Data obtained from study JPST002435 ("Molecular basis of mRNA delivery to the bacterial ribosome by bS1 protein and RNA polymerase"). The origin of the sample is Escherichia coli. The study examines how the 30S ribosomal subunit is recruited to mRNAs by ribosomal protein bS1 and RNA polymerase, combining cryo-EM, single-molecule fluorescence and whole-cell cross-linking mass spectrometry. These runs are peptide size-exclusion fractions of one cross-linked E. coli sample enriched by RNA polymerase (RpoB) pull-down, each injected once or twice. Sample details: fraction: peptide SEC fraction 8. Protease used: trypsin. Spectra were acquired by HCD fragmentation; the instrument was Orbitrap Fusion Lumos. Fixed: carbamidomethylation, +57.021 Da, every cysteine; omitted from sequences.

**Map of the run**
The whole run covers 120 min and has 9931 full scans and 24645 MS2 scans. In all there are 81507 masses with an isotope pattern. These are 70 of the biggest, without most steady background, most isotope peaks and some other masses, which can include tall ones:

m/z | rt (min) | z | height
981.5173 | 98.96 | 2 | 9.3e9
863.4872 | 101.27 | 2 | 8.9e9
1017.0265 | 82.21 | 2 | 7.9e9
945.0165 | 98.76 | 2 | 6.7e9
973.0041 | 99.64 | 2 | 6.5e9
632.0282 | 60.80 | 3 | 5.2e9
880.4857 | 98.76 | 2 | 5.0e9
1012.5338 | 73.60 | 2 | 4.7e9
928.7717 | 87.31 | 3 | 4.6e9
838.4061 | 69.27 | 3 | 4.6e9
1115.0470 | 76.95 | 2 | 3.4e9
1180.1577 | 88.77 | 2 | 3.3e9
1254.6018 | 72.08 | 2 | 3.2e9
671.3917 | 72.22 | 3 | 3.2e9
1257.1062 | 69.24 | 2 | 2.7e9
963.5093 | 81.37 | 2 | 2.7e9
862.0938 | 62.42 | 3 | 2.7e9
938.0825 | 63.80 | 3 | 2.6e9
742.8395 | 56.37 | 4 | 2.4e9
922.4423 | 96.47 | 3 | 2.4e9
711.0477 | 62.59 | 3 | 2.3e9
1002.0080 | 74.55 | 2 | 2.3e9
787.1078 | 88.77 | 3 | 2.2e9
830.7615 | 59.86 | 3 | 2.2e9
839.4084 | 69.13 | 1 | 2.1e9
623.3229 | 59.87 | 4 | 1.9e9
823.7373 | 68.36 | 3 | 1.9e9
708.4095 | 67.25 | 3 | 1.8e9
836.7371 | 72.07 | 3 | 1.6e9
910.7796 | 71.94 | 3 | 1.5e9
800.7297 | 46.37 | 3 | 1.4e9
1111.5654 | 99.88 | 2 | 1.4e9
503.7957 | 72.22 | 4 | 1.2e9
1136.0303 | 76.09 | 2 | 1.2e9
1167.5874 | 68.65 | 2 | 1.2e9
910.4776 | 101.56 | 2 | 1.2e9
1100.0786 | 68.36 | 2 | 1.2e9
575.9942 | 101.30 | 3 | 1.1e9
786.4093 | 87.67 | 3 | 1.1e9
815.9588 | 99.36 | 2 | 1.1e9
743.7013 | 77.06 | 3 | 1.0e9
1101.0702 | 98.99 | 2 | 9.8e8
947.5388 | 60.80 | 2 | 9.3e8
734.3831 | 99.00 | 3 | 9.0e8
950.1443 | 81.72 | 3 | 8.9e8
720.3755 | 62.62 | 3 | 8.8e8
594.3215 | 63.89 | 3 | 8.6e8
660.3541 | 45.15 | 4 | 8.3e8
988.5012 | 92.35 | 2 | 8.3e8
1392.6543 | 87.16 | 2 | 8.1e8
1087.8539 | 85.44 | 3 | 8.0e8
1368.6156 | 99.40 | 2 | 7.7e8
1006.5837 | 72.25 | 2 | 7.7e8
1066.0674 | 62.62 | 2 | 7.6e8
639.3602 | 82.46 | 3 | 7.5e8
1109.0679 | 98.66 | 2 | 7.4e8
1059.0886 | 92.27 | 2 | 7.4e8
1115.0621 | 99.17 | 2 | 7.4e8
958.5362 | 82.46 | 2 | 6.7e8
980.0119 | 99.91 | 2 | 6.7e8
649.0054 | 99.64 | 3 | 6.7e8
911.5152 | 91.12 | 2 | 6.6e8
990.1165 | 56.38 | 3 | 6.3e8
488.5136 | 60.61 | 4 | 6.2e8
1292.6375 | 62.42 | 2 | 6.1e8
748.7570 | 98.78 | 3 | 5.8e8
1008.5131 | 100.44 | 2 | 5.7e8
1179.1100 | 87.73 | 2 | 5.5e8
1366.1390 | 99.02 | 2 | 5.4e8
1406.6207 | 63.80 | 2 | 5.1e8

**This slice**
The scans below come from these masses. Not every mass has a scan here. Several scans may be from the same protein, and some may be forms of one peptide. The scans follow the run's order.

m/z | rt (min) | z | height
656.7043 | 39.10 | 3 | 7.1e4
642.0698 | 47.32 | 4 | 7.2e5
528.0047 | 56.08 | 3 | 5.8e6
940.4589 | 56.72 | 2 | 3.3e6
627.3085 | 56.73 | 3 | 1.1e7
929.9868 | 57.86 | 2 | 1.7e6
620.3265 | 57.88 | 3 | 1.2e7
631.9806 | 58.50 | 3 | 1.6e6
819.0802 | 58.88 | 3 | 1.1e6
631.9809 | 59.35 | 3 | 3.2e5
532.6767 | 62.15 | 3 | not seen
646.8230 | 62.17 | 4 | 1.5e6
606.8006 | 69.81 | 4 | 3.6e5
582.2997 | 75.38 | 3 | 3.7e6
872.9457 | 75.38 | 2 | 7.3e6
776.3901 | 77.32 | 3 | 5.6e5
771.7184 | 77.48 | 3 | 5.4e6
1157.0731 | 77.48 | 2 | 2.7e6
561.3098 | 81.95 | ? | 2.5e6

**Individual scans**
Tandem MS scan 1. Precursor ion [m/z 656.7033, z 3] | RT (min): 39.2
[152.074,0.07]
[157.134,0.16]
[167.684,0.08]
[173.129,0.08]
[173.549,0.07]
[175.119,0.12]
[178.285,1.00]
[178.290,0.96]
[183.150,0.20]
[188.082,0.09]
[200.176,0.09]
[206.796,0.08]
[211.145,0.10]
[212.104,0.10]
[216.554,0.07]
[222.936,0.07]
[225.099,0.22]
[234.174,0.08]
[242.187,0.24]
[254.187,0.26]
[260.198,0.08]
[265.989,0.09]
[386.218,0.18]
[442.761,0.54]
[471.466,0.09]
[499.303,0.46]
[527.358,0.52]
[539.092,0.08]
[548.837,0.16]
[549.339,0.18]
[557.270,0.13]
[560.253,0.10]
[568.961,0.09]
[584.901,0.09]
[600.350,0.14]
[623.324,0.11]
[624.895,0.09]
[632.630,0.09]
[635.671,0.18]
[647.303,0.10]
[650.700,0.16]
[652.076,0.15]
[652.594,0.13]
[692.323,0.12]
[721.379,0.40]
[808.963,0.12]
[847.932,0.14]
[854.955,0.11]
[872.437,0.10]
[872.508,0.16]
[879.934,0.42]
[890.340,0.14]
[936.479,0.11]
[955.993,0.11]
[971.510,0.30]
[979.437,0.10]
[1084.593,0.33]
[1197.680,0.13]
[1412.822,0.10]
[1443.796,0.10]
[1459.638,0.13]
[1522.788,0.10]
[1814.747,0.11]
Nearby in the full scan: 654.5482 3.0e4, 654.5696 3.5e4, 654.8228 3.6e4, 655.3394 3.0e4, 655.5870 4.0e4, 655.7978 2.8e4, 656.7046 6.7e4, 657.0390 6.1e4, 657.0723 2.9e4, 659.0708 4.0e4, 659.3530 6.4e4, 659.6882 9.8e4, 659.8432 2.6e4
Fragment matches:
260.198 y2
527.358 y5
872.437 y8
971.510 y9
1084.593 y10
1197.680 y11
872.508 y16²⁺
225.099 b2
386.218 b7²⁺
442.761 b8²⁺
499.303 b9²⁺
548.837 b10²⁺
721.379 b13²⁺
854.955 b16²⁺
242.187 y2-H2O
650.700 precursor-H2O³⁺
549.339 b10²⁺ isotope
Interpretation: SHKPAHLLLVDDDPGLLK
Confidence in the match: 90%

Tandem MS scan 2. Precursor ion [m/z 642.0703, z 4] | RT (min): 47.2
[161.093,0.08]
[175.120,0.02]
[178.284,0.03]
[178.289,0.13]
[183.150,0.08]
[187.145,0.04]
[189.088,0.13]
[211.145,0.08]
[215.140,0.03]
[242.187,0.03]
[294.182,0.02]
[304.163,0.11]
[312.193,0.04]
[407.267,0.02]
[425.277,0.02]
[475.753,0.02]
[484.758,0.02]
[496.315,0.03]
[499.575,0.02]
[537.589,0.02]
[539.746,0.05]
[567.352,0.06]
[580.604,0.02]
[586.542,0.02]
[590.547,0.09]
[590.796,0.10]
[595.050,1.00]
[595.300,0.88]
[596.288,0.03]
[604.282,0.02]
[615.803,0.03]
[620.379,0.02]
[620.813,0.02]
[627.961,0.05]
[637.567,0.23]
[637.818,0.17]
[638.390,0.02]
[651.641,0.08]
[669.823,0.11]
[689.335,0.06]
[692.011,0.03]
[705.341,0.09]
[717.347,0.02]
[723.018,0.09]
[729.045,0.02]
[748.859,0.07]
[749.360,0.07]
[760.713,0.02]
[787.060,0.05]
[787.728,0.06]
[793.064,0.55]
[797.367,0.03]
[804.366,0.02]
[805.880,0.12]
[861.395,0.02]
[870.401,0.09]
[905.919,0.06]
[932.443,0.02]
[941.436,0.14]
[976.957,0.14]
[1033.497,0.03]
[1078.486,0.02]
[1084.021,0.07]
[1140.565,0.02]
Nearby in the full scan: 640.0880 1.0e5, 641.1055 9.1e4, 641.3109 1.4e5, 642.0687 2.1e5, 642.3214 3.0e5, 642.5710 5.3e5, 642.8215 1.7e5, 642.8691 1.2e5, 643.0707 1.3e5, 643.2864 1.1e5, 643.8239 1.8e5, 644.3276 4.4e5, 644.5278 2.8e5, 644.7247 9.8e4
Fragment matches:
175.120 y1
304.163 y2
804.366 y6
1078.486 y8
539.746 y8²⁺
596.288 y9²⁺
669.823 y10²⁺
705.341 y11²⁺
748.859 y12²⁺
499.575 y12³⁺
805.880 y13²⁺
537.589 y13³⁺
870.401 y14²⁺
580.604 y14³⁺
905.919 y15²⁺
604.282 y15³⁺
627.961 y16³⁺
976.957 y17²⁺
651.641 y17³⁺
1033.497 y18²⁺
689.335 y18³⁺
1084.021 y19²⁺
723.018 y19³⁺
1140.565 y20²⁺
760.713 y20³⁺
793.064 y21³⁺
595.050 y21⁴⁺
189.088 b2
797.367 y13-NH3²⁺
861.395 y14-H2O²⁺
161.093 a2
637.567 precursor-H2O⁴⁺
637.818 precursor-NH3⁴⁺
183.150 int(PL-CO)
187.145 int(LT-CO)
211.145 int(PL)
215.140 int(LT)
294.182 int(TPL-H2O)
312.193 int(TPL)
425.277 int(PLTL)
496.315 int(PLTLA)
567.352 int(PLTLAA)
595.300 y21⁴⁺ isotope
749.360 y12²⁺ isotope
Interpretation: STPLTLAAAENSAFIHHTHFDER
Confidence in the match: 99%

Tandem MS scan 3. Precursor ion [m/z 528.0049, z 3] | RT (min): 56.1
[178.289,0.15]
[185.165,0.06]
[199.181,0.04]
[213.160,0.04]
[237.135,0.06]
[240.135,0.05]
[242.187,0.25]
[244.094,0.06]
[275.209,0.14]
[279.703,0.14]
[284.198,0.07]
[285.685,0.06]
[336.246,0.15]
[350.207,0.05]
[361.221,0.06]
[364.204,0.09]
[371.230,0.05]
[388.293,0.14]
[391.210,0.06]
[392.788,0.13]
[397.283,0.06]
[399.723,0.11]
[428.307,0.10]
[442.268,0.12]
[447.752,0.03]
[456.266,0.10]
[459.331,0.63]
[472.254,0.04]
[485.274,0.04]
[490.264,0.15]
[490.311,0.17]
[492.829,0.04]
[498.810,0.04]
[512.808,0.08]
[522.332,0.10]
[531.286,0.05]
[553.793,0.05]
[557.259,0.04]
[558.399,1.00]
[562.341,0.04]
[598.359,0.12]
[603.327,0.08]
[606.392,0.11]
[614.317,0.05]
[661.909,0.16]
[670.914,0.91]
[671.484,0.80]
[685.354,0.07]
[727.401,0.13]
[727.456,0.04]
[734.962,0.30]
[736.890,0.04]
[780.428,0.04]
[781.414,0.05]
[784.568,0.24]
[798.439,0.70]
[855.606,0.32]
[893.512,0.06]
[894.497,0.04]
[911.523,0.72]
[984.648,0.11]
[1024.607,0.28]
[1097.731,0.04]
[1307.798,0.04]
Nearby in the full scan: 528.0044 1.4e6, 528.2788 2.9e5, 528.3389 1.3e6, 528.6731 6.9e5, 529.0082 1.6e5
Fragment matches:
275.209 y2
388.293 y3
459.331 y4
558.399 y5
279.703 y5²⁺
671.484 y6
336.246 y6²⁺
784.568 y7
392.788 y7²⁺
855.606 y8
428.307 y8²⁺
984.648 y9
492.829 y9²⁺
1097.731 y10
606.392 y11²⁺
670.914 y12²⁺
734.962 y13²⁺
490.311 y13³⁺
242.187 b2
371.230 b3
485.274 b4
598.359 b5
727.401 b6
364.204 b6²⁺
798.439 b7
399.723 b7²⁺
911.523 b8
456.266 b8²⁺
1024.607 b9
512.808 b9²⁺
562.341 b10²⁺
1307.798 b12
661.909 y12-H2O²⁺
780.428 b7-H2O
781.414 b7-NH3
391.210 b7-NH3²⁺
893.512 b8-H2O
894.497 b8-NH3
447.752 b8-NH3²⁺
522.332 precursor-NH3³⁺
185.165 int(LV-CO)
213.160 int(LV)
244.094 int(EN)
284.198 int(LVA)
397.283 int(ALLV)
Interpretation: LKENLEALLVALKK
Confidence in the match: 99%

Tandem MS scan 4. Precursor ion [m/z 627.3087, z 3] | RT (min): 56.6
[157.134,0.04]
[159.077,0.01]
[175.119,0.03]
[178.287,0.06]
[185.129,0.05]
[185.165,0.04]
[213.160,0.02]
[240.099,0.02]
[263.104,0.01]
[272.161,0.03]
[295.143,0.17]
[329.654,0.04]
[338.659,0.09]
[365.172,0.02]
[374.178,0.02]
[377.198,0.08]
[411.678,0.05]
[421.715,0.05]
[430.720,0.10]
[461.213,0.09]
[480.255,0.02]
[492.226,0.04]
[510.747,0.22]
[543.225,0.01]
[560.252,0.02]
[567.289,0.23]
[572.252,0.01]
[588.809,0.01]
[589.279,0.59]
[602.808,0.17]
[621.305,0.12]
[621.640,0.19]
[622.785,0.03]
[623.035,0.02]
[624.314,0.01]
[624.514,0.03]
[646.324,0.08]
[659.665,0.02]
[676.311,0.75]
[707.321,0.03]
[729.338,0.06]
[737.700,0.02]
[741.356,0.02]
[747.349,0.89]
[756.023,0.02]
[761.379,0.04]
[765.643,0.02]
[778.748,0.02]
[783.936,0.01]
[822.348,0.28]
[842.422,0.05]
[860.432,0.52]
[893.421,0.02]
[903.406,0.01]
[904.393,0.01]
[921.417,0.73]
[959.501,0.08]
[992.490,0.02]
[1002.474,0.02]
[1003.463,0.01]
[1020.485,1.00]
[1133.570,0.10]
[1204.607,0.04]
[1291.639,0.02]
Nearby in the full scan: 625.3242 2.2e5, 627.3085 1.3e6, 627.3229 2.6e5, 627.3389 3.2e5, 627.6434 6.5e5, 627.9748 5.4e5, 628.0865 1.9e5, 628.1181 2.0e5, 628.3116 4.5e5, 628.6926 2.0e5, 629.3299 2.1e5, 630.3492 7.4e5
Fragment matches:
175.119 y1
377.198 y3
492.226 y4
589.279 y5
295.143 y5²⁺
676.311 y6
338.659 y6²⁺
747.349 y7
374.178 y7²⁺
860.432 y8
430.720 y8²⁺
959.501 y9
480.255 y9²⁺
560.252 b5
707.321 b6
822.348 b7
411.678 b7²⁺
921.417 b8
461.213 b8²⁺
1020.485 b9
510.747 b9²⁺
1133.570 b10
567.289 b10²⁺
1204.607 b11
602.808 b11²⁺
1291.639 b12
646.324 b12²⁺
572.252 y5-NH3
329.654 y6-H2O²⁺
729.338 y7-H2O
365.172 y7-H2O²⁺
842.422 y8-H2O
421.715 y8-H2O²⁺
543.225 b5-NH3
903.406 b8-H2O
904.393 b8-NH3
1002.474 b9-H2O
1003.463 b9-NH3
893.421 a8
992.490 a9
621.305 precursor-H2O³⁺
621.640 precursor-NH3³⁺
157.134 int(IA-CO)
159.077 int(AS)
185.129 int(IA)
185.165 int(VI-CO)
213.160 int(VI)
263.104 int(FD)
272.161 int(IAS)
Interpretation: KGEMNFDVVIASPDAMR
Confidence in the match: 99%

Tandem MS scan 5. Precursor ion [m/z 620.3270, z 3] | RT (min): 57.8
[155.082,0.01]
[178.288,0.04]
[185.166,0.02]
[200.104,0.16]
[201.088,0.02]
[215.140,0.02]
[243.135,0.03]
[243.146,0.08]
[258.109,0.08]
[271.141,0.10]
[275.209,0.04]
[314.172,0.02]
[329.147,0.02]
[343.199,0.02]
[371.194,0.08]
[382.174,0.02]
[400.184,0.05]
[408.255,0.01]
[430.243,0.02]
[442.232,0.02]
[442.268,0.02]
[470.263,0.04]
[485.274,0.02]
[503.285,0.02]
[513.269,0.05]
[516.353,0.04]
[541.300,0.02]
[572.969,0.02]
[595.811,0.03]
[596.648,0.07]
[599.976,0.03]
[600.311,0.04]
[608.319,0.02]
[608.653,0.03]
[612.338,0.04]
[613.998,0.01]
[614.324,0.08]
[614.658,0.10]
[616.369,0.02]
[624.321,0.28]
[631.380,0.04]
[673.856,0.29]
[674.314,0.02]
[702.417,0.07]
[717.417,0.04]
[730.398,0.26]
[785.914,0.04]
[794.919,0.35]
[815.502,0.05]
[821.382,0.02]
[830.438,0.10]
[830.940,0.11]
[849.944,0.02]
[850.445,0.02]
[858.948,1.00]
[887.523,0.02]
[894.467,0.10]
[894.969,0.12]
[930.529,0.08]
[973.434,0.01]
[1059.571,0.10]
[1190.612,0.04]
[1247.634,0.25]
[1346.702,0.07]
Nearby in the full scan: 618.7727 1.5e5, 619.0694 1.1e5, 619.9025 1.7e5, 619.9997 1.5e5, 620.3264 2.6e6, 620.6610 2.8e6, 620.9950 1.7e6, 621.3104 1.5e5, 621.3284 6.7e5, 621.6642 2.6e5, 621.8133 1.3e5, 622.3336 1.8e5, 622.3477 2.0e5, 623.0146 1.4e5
Fragment matches:
275.209 y2
516.353 y4
631.380 y5
702.417 y6
815.502 y7
408.255 y7²⁺
930.529 y8
1059.571 y9
1190.612 y10
595.811 y10²⁺
1247.634 y11
624.321 y11²⁺
1346.702 y12
673.856 y12²⁺
730.398 y13²⁺
794.919 y14²⁺
830.438 y15²⁺
858.948 y16²⁺
572.969 y16³⁺
894.467 y17²⁺
596.648 y17³⁺
200.104 b3
271.141 b4
400.184 b5
513.269 b6
612.338 b7
343.199 y6-NH3²⁺
785.914 y14-H2O²⁺
849.944 y16-H2O²⁺
382.174 b5-H2O
243.146 a4
485.274 a6
614.324 precursor-H2O³⁺
201.088 int(AE)
215.140 int(EL-CO)
243.135 int(EL)
258.109 int(GAE)
314.172 int(AEL)
329.147 int(AGAE)
371.194 int(GAEL)
614.658 precursor-H2O³⁺ isotope
830.940 y15²⁺ isotope
850.445 y16-H2O²⁺ isotope
894.969 y17²⁺ isotope
Interpretation: AAGAELVGMEDLADQIKK
Confidence in the match: 99%

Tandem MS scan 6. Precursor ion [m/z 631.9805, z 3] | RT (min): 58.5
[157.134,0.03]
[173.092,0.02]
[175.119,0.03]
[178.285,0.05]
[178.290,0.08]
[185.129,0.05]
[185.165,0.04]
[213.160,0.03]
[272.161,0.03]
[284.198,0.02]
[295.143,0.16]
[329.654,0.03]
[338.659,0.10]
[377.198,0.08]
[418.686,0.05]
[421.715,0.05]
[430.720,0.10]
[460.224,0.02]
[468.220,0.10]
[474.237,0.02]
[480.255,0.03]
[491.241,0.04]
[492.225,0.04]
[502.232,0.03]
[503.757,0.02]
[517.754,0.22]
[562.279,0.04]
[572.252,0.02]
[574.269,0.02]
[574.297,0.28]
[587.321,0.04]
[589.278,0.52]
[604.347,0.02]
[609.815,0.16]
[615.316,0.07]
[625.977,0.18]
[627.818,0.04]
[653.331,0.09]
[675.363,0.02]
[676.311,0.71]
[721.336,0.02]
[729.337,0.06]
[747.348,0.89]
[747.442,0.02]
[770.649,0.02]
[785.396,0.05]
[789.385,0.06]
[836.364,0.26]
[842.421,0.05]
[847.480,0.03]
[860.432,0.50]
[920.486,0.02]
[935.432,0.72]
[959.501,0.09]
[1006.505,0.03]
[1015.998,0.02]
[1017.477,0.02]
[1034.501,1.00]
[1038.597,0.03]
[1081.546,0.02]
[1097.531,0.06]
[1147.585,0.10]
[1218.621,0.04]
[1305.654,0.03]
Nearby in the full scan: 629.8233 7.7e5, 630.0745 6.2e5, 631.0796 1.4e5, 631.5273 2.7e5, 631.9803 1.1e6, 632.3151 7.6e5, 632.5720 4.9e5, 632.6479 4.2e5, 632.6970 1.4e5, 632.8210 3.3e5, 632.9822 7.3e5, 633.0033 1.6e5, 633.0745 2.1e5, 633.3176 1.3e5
Against scan 4, this peptide measures about 14.02 Da heavier. Recurring here: that scan's y5²⁺, y6, y6²⁺, y7, y8, y8²⁺, y9 and y9²⁺. Moved by the same mass, divided by the ion's charge: that scan's b5 to 574.269, b6 to 721.336, b7 to 836.364, b7²⁺ to 418.686, b8 to 935.432.
Fragment matches:
175.119 y1
377.198 y3
492.225 y4
589.278 y5
295.143 y5²⁺
676.311 y6
338.659 y6²⁺
747.348 y7
860.432 y8
430.720 y8²⁺
959.501 y9
480.255 y9²⁺
460.224 b4
574.269 b5
721.336 b6
836.364 b7
418.686 b7²⁺
935.432 b8
468.220 b8²⁺
1034.501 b9
517.754 b9²⁺
1147.585 b10
574.297 b10²⁺
1218.621 b11
609.815 b11²⁺
1305.654 b12
653.331 b12²⁺
572.252 y5-NH3
329.654 y6-H2O²⁺
729.337 y7-H2O
842.421 y8-H2O
421.715 y8-H2O²⁺
1017.477 b9-NH3
1006.505 a9
625.977 precursor-H2O³⁺
157.134 int(IA-CO)
185.129 int(IA)
185.165 int(VI-CO)
213.160 int(VI)
272.161 int(IAS)
284.198 int(VIA)
Interpretation: KGE(me)MNFDVVIASPDAMR
Confidence in the match: 80%
Other contenders: K(me)GEMNFDVVIASPDAMR (prob. 10%)
The fragments leave the site open.

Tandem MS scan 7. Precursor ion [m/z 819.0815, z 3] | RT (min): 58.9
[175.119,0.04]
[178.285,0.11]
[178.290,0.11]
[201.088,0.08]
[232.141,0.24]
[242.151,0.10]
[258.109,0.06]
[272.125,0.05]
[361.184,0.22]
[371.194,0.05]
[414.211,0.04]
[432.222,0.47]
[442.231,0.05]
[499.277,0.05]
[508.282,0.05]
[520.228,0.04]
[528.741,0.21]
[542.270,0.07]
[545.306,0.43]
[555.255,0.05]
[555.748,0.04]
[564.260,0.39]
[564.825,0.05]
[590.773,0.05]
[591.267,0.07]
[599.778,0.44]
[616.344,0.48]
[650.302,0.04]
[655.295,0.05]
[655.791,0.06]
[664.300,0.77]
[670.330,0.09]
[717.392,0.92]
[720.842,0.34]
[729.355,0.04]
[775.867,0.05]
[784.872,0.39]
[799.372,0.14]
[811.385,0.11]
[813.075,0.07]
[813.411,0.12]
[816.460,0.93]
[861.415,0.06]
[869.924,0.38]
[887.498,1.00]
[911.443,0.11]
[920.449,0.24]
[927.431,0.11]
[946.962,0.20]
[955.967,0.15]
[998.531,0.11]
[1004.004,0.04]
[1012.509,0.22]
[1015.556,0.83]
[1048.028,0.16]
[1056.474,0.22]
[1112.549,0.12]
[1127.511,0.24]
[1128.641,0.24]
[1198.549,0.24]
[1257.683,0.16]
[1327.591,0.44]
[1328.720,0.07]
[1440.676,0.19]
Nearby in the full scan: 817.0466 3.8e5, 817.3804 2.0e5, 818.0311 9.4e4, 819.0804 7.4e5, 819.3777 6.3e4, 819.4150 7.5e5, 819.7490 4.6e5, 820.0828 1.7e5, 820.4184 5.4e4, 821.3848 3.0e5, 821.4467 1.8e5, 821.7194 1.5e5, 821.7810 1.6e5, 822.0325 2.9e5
Fragment matches:
175.119 y1
232.141 y2
361.184 y3
432.222 y4
545.306 y5
616.344 y6
717.392 y7
816.460 y8
887.498 y9
1015.556 y10
508.282 y10²⁺
1128.641 y11
564.825 y11²⁺
1257.683 y12
1328.720 y13
414.211 b3
542.270 b4
670.330 b5
799.372 b6
927.431 b7
1056.474 b8
528.741 b8²⁺
1127.511 b9
564.260 b9²⁺
1198.549 b10
599.778 b10²⁺
1327.591 b11
664.300 b11²⁺
1440.676 b12
720.842 b12²⁺
784.872 b13²⁺
869.924 b15²⁺
920.449 b16²⁺
955.967 b17²⁺
1012.509 b18²⁺
1048.028 b19²⁺
1112.549 b20²⁺
998.531 y10-NH3
499.277 y10-H2O²⁺
520.228 b8-NH3²⁺
555.255 b9-H2O²⁺
555.748 b9-NH3²⁺
590.773 b10-H2O²⁺
591.267 b10-NH3²⁺
655.295 b11-H2O²⁺
655.791 b11-NH3²⁺
775.867 b13-H2O²⁺
811.385 b14-H2O²⁺
861.415 b15-NH3²⁺
911.443 b16-H2O²⁺
946.962 b17-H2O²⁺
1004.004 b18-NH3²⁺
813.075 precursor-H2O³⁺
813.411 precursor-NH3³⁺
201.088 int(EA)
242.151 int(LQ)
258.109 int(QE)
272.125 int(EAA)
371.194 int(ELQ)
442.231 int(AELQ)
Interpretation: RQEQQEQEAAELQAVTAIAEGR
Confidence in the match: 99%

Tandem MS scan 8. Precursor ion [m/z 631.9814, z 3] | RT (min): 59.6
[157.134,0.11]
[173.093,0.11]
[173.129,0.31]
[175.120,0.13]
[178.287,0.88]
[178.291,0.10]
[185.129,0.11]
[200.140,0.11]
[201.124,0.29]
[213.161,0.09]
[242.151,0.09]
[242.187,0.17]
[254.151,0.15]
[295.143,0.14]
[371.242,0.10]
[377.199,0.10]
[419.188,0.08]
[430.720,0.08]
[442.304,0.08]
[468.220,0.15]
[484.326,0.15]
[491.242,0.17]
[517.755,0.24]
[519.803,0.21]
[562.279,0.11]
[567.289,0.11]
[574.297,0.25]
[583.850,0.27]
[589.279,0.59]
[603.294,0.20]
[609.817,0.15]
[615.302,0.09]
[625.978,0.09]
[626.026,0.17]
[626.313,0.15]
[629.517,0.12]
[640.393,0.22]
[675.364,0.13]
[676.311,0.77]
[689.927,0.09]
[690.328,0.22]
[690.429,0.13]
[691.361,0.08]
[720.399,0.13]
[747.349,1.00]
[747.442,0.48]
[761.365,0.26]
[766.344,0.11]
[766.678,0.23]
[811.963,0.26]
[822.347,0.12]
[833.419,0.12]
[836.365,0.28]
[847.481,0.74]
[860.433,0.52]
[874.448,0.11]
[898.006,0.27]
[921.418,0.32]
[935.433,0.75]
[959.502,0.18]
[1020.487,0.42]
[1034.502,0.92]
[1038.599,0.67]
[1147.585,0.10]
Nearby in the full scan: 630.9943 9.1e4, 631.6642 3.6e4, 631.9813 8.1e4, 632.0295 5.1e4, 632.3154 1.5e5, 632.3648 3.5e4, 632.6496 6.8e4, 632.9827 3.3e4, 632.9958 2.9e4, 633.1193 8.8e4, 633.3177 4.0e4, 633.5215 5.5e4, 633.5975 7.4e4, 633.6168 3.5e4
Fragment matches:
175.120 y1
377.199 y3
589.279 y5
295.143 y5²⁺
676.311 y6
747.349 y7
860.433 y8
430.720 y8²⁺
959.502 y9
836.365 b7
935.433 b8
468.220 b8²⁺
1034.502 b9
517.755 b9²⁺
1147.585 b10
574.297 b10²⁺
609.817 b11²⁺
625.978 precursor-H2O³⁺
157.134 int(IA-CO)
185.129 int(IA)
213.161 int(VI)
626.313 precursor-H2O³⁺ isotope
Interpretation: KGE(me)MNFDVVIASPDAMR
Confidence in the match: 45%
Other contenders: KGEMNFD(me)VVIASPDAMR (prob. 20%); K(me)GEMNFDVVIASPDAMR (prob. 20%)
The fragments leave the site open.

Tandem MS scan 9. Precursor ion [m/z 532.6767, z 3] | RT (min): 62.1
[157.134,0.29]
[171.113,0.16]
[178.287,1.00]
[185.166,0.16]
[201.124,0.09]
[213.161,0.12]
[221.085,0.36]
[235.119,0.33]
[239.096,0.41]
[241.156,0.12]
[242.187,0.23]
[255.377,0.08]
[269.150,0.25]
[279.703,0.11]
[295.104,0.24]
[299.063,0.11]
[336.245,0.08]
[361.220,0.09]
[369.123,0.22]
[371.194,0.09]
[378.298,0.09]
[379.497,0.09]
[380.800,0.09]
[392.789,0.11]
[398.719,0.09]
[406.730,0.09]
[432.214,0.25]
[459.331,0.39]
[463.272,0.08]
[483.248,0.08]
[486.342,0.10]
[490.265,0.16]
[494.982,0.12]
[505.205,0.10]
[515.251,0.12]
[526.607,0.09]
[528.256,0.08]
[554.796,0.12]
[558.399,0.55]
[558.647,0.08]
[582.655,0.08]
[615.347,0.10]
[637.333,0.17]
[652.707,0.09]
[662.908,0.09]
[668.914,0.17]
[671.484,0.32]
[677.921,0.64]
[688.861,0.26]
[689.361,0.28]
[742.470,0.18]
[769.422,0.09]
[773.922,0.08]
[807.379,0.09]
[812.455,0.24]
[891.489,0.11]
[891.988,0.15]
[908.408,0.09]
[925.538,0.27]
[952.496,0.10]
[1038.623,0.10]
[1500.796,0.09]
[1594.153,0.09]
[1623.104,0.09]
Fragment matches:
459.331 y4
558.399 y5
279.703 y5²⁺
671.484 y6
336.245 y6²⁺
392.789 y7²⁺
677.921 y12²⁺
494.982 y13³⁺
242.187 b2
812.455 b7
406.730 b7²⁺
925.538 b8
463.272 b8²⁺
1038.623 b9
668.914 y12-H2O²⁺
371.194 int(NLE(me))
Interpretation: LKENLE(me)ALLVALKK
Confidence in the match: 20%
Other contenders: LKE(me)NLEALLVALKK (prob. 20%); none of these (prob. 60%)
The fragments leave the site open.

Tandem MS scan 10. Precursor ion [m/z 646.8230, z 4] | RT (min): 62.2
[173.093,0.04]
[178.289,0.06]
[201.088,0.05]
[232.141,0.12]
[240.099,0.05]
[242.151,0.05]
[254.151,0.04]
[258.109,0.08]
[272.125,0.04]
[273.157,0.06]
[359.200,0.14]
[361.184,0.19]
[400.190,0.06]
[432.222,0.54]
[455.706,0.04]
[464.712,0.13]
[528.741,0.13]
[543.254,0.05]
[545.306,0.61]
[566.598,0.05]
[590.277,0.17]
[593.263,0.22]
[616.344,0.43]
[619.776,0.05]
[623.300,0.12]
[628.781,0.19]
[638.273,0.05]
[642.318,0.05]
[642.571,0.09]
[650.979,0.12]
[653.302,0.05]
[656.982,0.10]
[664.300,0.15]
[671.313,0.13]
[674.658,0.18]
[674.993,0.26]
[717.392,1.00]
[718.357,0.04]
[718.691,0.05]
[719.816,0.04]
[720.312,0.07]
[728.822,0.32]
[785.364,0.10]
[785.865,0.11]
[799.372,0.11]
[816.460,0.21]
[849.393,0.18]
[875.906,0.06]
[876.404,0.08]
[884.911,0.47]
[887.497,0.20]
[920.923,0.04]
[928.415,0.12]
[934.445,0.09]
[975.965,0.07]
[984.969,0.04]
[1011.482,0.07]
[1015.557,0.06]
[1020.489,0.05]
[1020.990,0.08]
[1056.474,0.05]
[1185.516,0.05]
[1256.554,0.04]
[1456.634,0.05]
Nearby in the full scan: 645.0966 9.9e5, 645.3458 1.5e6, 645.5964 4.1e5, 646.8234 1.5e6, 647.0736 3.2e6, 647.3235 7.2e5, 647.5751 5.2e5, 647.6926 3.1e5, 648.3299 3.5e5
Against scan 7, this peptide measures about 129.04 Da heavier. Recurring here: that scan's y3, y4, y5, y6, y7, y8, y9 and y10. Moved by the same mass: that scan's b3 to 543.254 (b4 here), b4 to 671.313 (b5 here), b5 to 799.372 (b6 here), b6 to 928.415 (b7 here), b7 to 1056.474 (b8 here).
Fragment matches:
232.141 y2
361.184 y3
432.222 y4
545.306 y5
273.157 y5²⁺
616.344 y6
717.392 y7
359.200 y7²⁺
816.460 y8
887.497 y9
1015.557 y10
543.254 b4
671.313 b5
799.372 b6
400.190 b6²⁺
928.415 b7
464.712 b7²⁺
1056.474 b8
528.741 b8²⁺
1185.516 b9
593.263 b9²⁺
1256.554 b10
628.781 b10²⁺
664.300 b11²⁺
1456.634 b12
728.822 b12²⁺
785.364 b13²⁺
849.393 b14²⁺
884.911 b15²⁺
934.445 b16²⁺
984.969 b17²⁺
1020.489 b18²⁺
653.302 b5-H2O
455.706 b7-H2O²⁺
619.776 b10-H2O²⁺
719.816 b12-H2O²⁺
720.312 b12-NH3²⁺
875.906 b15-H2O²⁺
876.404 b15-NH3²⁺
975.965 b17-H2O²⁺
1011.482 b18-H2O²⁺
642.318 precursor-H2O⁴⁺
642.571 precursor-NH3⁴⁺
173.093 int(TA)
201.088 int(EA)
240.099 int(QE-H2O)
242.151 int(LQ)
258.109 int(QE)
272.125 int(EAA)
785.865 b13²⁺ isotope
1020.990 b18²⁺ isotope
Interpretation: ERQEQQEQEAAELQAVTAIAEGR
Confidence in the match: 98%

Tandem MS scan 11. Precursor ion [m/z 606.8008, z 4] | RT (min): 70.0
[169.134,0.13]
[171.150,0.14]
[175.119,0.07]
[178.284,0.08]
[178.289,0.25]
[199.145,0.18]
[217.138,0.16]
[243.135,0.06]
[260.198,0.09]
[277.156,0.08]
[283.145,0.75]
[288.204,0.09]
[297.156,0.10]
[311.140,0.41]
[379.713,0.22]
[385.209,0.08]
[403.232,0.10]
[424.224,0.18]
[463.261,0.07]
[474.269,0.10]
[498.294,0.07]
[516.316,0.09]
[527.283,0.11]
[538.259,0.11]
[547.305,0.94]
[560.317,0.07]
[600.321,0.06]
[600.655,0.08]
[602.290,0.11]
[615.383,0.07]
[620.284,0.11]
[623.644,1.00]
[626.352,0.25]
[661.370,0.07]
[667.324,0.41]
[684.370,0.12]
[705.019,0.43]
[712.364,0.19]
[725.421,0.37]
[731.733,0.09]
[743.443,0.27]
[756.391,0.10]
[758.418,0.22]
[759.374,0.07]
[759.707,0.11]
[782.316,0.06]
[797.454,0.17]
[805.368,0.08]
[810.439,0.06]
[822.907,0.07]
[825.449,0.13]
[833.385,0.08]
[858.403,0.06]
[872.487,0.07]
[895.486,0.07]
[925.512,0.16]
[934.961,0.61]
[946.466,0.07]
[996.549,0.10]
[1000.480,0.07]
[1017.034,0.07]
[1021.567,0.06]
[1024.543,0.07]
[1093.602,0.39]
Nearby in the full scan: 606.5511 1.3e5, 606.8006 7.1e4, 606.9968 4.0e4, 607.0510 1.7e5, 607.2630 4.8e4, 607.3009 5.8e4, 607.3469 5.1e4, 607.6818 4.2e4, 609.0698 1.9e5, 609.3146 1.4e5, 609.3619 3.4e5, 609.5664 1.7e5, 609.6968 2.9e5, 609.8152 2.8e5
Fragment matches: none
Interpretation: no reliable match

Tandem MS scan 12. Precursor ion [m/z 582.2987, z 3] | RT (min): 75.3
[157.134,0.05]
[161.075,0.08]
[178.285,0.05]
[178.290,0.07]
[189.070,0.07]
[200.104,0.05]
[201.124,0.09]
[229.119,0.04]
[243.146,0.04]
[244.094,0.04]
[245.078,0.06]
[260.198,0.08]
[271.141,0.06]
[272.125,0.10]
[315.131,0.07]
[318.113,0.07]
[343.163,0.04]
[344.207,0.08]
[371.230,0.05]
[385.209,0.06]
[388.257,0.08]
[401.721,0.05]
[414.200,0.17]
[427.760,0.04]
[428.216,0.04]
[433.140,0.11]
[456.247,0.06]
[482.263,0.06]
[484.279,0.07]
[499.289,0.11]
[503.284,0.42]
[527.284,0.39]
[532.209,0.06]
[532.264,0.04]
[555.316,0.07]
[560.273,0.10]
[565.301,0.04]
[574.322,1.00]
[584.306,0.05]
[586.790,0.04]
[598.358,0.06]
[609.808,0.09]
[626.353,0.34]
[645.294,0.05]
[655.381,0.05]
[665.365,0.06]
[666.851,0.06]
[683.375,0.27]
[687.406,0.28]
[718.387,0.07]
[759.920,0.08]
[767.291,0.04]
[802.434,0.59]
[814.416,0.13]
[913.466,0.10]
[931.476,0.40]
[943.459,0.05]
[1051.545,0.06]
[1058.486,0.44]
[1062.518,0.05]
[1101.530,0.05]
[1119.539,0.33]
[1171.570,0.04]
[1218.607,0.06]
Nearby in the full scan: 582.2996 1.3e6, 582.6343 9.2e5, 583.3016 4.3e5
Fragment matches:
260.198 y2
388.257 y3
503.284 y4
574.322 y5
687.406 y6
344.207 y6²⁺
802.434 y7
401.721 y7²⁺
931.476 y8
1062.518 y9
1119.539 y10
560.273 y10²⁺
1218.607 y11
609.808 y11²⁺
200.104 b3
271.141 b4
414.200 b5
527.284 b6
626.353 b7
683.375 b8
814.416 b9
943.459 b10
1058.486 b11
1171.570 b12
371.230 y3-NH3
913.466 y8-H2O
1101.530 y10-H2O
665.365 b8-H2O
243.146 a4
499.289 a6
598.358 a7
655.381 a8
161.075 int(GM-CO)
189.070 int(GM)
201.124 int(DL-CO)
229.119 int(DL)
244.094 int(DQ)
245.078 int(ED)
272.125 int(GAE(me))
315.131 int(ADQ)
318.113 int(GME)
343.163 int(AGAE(me))
385.209 int(GAE(me)L)
428.216 int(LADQ)
433.140 int(GMED)
Interpretation: AAGAE(me)LVGMEDLADQIK
Confidence in the match: 90%

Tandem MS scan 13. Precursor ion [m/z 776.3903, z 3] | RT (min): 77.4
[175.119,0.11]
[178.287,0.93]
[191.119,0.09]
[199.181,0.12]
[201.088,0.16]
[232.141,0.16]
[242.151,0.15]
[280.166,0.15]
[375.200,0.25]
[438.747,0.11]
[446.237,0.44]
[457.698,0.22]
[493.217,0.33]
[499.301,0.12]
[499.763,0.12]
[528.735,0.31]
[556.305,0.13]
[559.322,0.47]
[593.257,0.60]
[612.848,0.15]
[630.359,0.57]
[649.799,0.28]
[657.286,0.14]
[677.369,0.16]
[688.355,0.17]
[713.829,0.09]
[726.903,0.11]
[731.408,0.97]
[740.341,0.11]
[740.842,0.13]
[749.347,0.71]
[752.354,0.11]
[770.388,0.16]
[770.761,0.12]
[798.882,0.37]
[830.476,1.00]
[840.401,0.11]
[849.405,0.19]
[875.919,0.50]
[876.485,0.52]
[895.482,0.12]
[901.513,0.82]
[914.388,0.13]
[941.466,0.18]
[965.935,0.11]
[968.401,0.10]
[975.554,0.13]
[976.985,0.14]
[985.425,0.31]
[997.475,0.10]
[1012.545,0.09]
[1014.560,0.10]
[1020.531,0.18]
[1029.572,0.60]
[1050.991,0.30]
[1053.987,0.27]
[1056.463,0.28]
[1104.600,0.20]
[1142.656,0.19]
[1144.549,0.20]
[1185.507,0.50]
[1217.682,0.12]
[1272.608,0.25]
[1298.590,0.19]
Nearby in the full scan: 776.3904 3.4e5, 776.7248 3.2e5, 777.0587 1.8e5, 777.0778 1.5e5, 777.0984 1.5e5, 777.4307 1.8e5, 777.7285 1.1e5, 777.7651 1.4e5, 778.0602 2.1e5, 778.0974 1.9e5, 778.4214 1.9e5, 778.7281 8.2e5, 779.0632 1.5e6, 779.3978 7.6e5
Fragment matches:
175.119 y1
232.141 y2
375.200 y3
446.237 y4
559.322 y5
280.166 y5²⁺
630.359 y6
731.408 y7
830.476 y8
901.513 y9
1029.572 y10
1142.656 y11
657.286 b5
914.388 b7
985.425 b8
1056.463 b9
1185.507 b10
1298.590 b11
1012.545 y10-NH3
968.401 b8-NH3
770.388 precursor-H2O³⁺
201.088 int(EA)
242.151 int(LQ)
Interpretation: QE(me)QQEQEAAELQAVTAIAE(me)GR
Confidence in the match: 40%
Other contenders: QEQQE(me)QEAAELQAVTAIAE(me)GR (prob. 40%); none of these (prob. 20%)
The fragments leave the site open.

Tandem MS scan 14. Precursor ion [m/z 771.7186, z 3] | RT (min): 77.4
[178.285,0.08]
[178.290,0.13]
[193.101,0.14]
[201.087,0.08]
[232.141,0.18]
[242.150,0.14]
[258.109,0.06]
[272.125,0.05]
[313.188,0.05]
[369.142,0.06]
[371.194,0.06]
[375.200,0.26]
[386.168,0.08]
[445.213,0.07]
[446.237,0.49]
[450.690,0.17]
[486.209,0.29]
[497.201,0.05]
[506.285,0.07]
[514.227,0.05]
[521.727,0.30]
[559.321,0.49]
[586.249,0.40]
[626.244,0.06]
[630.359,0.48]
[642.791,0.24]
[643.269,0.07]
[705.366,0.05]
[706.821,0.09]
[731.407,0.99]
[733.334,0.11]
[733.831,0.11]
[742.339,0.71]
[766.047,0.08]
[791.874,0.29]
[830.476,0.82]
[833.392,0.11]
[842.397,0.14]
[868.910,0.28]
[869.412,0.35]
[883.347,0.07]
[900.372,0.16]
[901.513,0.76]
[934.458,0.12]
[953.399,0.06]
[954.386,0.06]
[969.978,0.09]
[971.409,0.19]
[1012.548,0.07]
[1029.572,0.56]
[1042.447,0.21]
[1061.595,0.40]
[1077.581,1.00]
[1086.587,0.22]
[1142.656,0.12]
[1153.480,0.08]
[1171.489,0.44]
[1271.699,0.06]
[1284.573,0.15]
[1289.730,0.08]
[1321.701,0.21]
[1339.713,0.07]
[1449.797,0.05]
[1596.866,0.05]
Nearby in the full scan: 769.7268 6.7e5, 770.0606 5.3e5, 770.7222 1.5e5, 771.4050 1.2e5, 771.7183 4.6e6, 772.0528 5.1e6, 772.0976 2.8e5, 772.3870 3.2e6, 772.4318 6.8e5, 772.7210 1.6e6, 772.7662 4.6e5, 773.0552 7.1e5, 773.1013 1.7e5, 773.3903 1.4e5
Fragment matches:
232.141 y2
375.200 y3
446.237 y4
559.321 y5
630.359 y6
731.407 y7
830.476 y8
901.513 y9
1029.572 y10
1142.656 y11
1271.699 y12
258.109 b2
386.168 b3
514.227 b4
643.269 b5
900.372 b7
971.409 b8
1042.447 b9
1171.489 b10
1284.573 b11
1012.548 y10-NH3
506.285 y10-H2O²⁺
369.142 b3-NH3
497.201 b4-NH3
626.244 b5-NH3
883.347 b7-NH3
953.399 b8-H2O
954.386 b8-NH3
1153.480 b10-H2O
766.047 precursor-NH3³⁺
201.087 int(EA)
242.150 int(LQ)
272.125 int(EAA)
313.188 int(LQA)
371.194 int(ELQ)
Interpretation: QEQQEQEAAELQAVTAIAE(me)GR
Confidence in the match: 90%

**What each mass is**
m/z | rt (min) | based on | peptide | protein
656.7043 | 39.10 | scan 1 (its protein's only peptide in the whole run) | SHKPAHLLLVDDDPGLLK | qseF (rests on one peptide)
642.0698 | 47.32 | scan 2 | STPLTLAAAENSAFIHHTHFDER | menD
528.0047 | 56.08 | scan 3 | LKENLEALLVALKK | rplA
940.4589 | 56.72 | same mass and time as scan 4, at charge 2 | KGEMNFDVVIASPDAMR | rplA
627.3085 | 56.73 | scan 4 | KGEMNFDVVIASPDAMR | rplA
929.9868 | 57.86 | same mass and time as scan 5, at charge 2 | AAGAELVGMEDLADQIKK | rplA
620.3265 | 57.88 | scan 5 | AAGAELVGMEDLADQIKK | rplA
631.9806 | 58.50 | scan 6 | KGE(me)MNFDVVIASPDAMR (site uncertain) | rplA
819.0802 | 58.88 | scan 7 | RQEQQEQEAAELQAVTAIAEGR | rpoZ
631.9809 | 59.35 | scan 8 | KGE(me)MNFDVVIASPDAMR (site uncertain) | rplA
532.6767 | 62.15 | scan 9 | LKENLE(me)ALLVALKK (only a guess) | rplA, if the peptide is right
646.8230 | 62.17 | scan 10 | ERQEQQEQEAAELQAVTAIAEGR | rpoZ
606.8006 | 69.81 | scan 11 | unassigned | -
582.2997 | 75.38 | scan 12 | AAGAE(me)LVGMEDLADQIK | rplA
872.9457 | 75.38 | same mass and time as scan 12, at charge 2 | AAGAE(me)LVGMEDLADQIK | rplA
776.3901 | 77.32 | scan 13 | QE(me)QQEQEAAELQAVTAIAE(me)GR (site uncertain) | rpoZ
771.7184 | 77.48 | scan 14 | QEQQEQEAAELQAVTAIAE(me)GR | rpoZ
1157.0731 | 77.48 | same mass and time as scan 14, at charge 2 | QEQQEQEAAELQAVTAIAE(me)GR | rpoZ
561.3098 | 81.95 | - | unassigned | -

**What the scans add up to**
- Scans 3, 4, 5, 6, 8 and 12: 4 peptides of Large ribosomal subunit protein uL1 (rplA, P0A7L2). These scans cover residues 89-122 and 185-198 of its 234 residues. Scan 9 may belong here too.
- Scans 7, 10, 13 and 14: 3 peptides of DNA-directed RNA polymerase subunit omega (rpoZ, P0A802). These scans cover residues 68-90 of its 91 residues.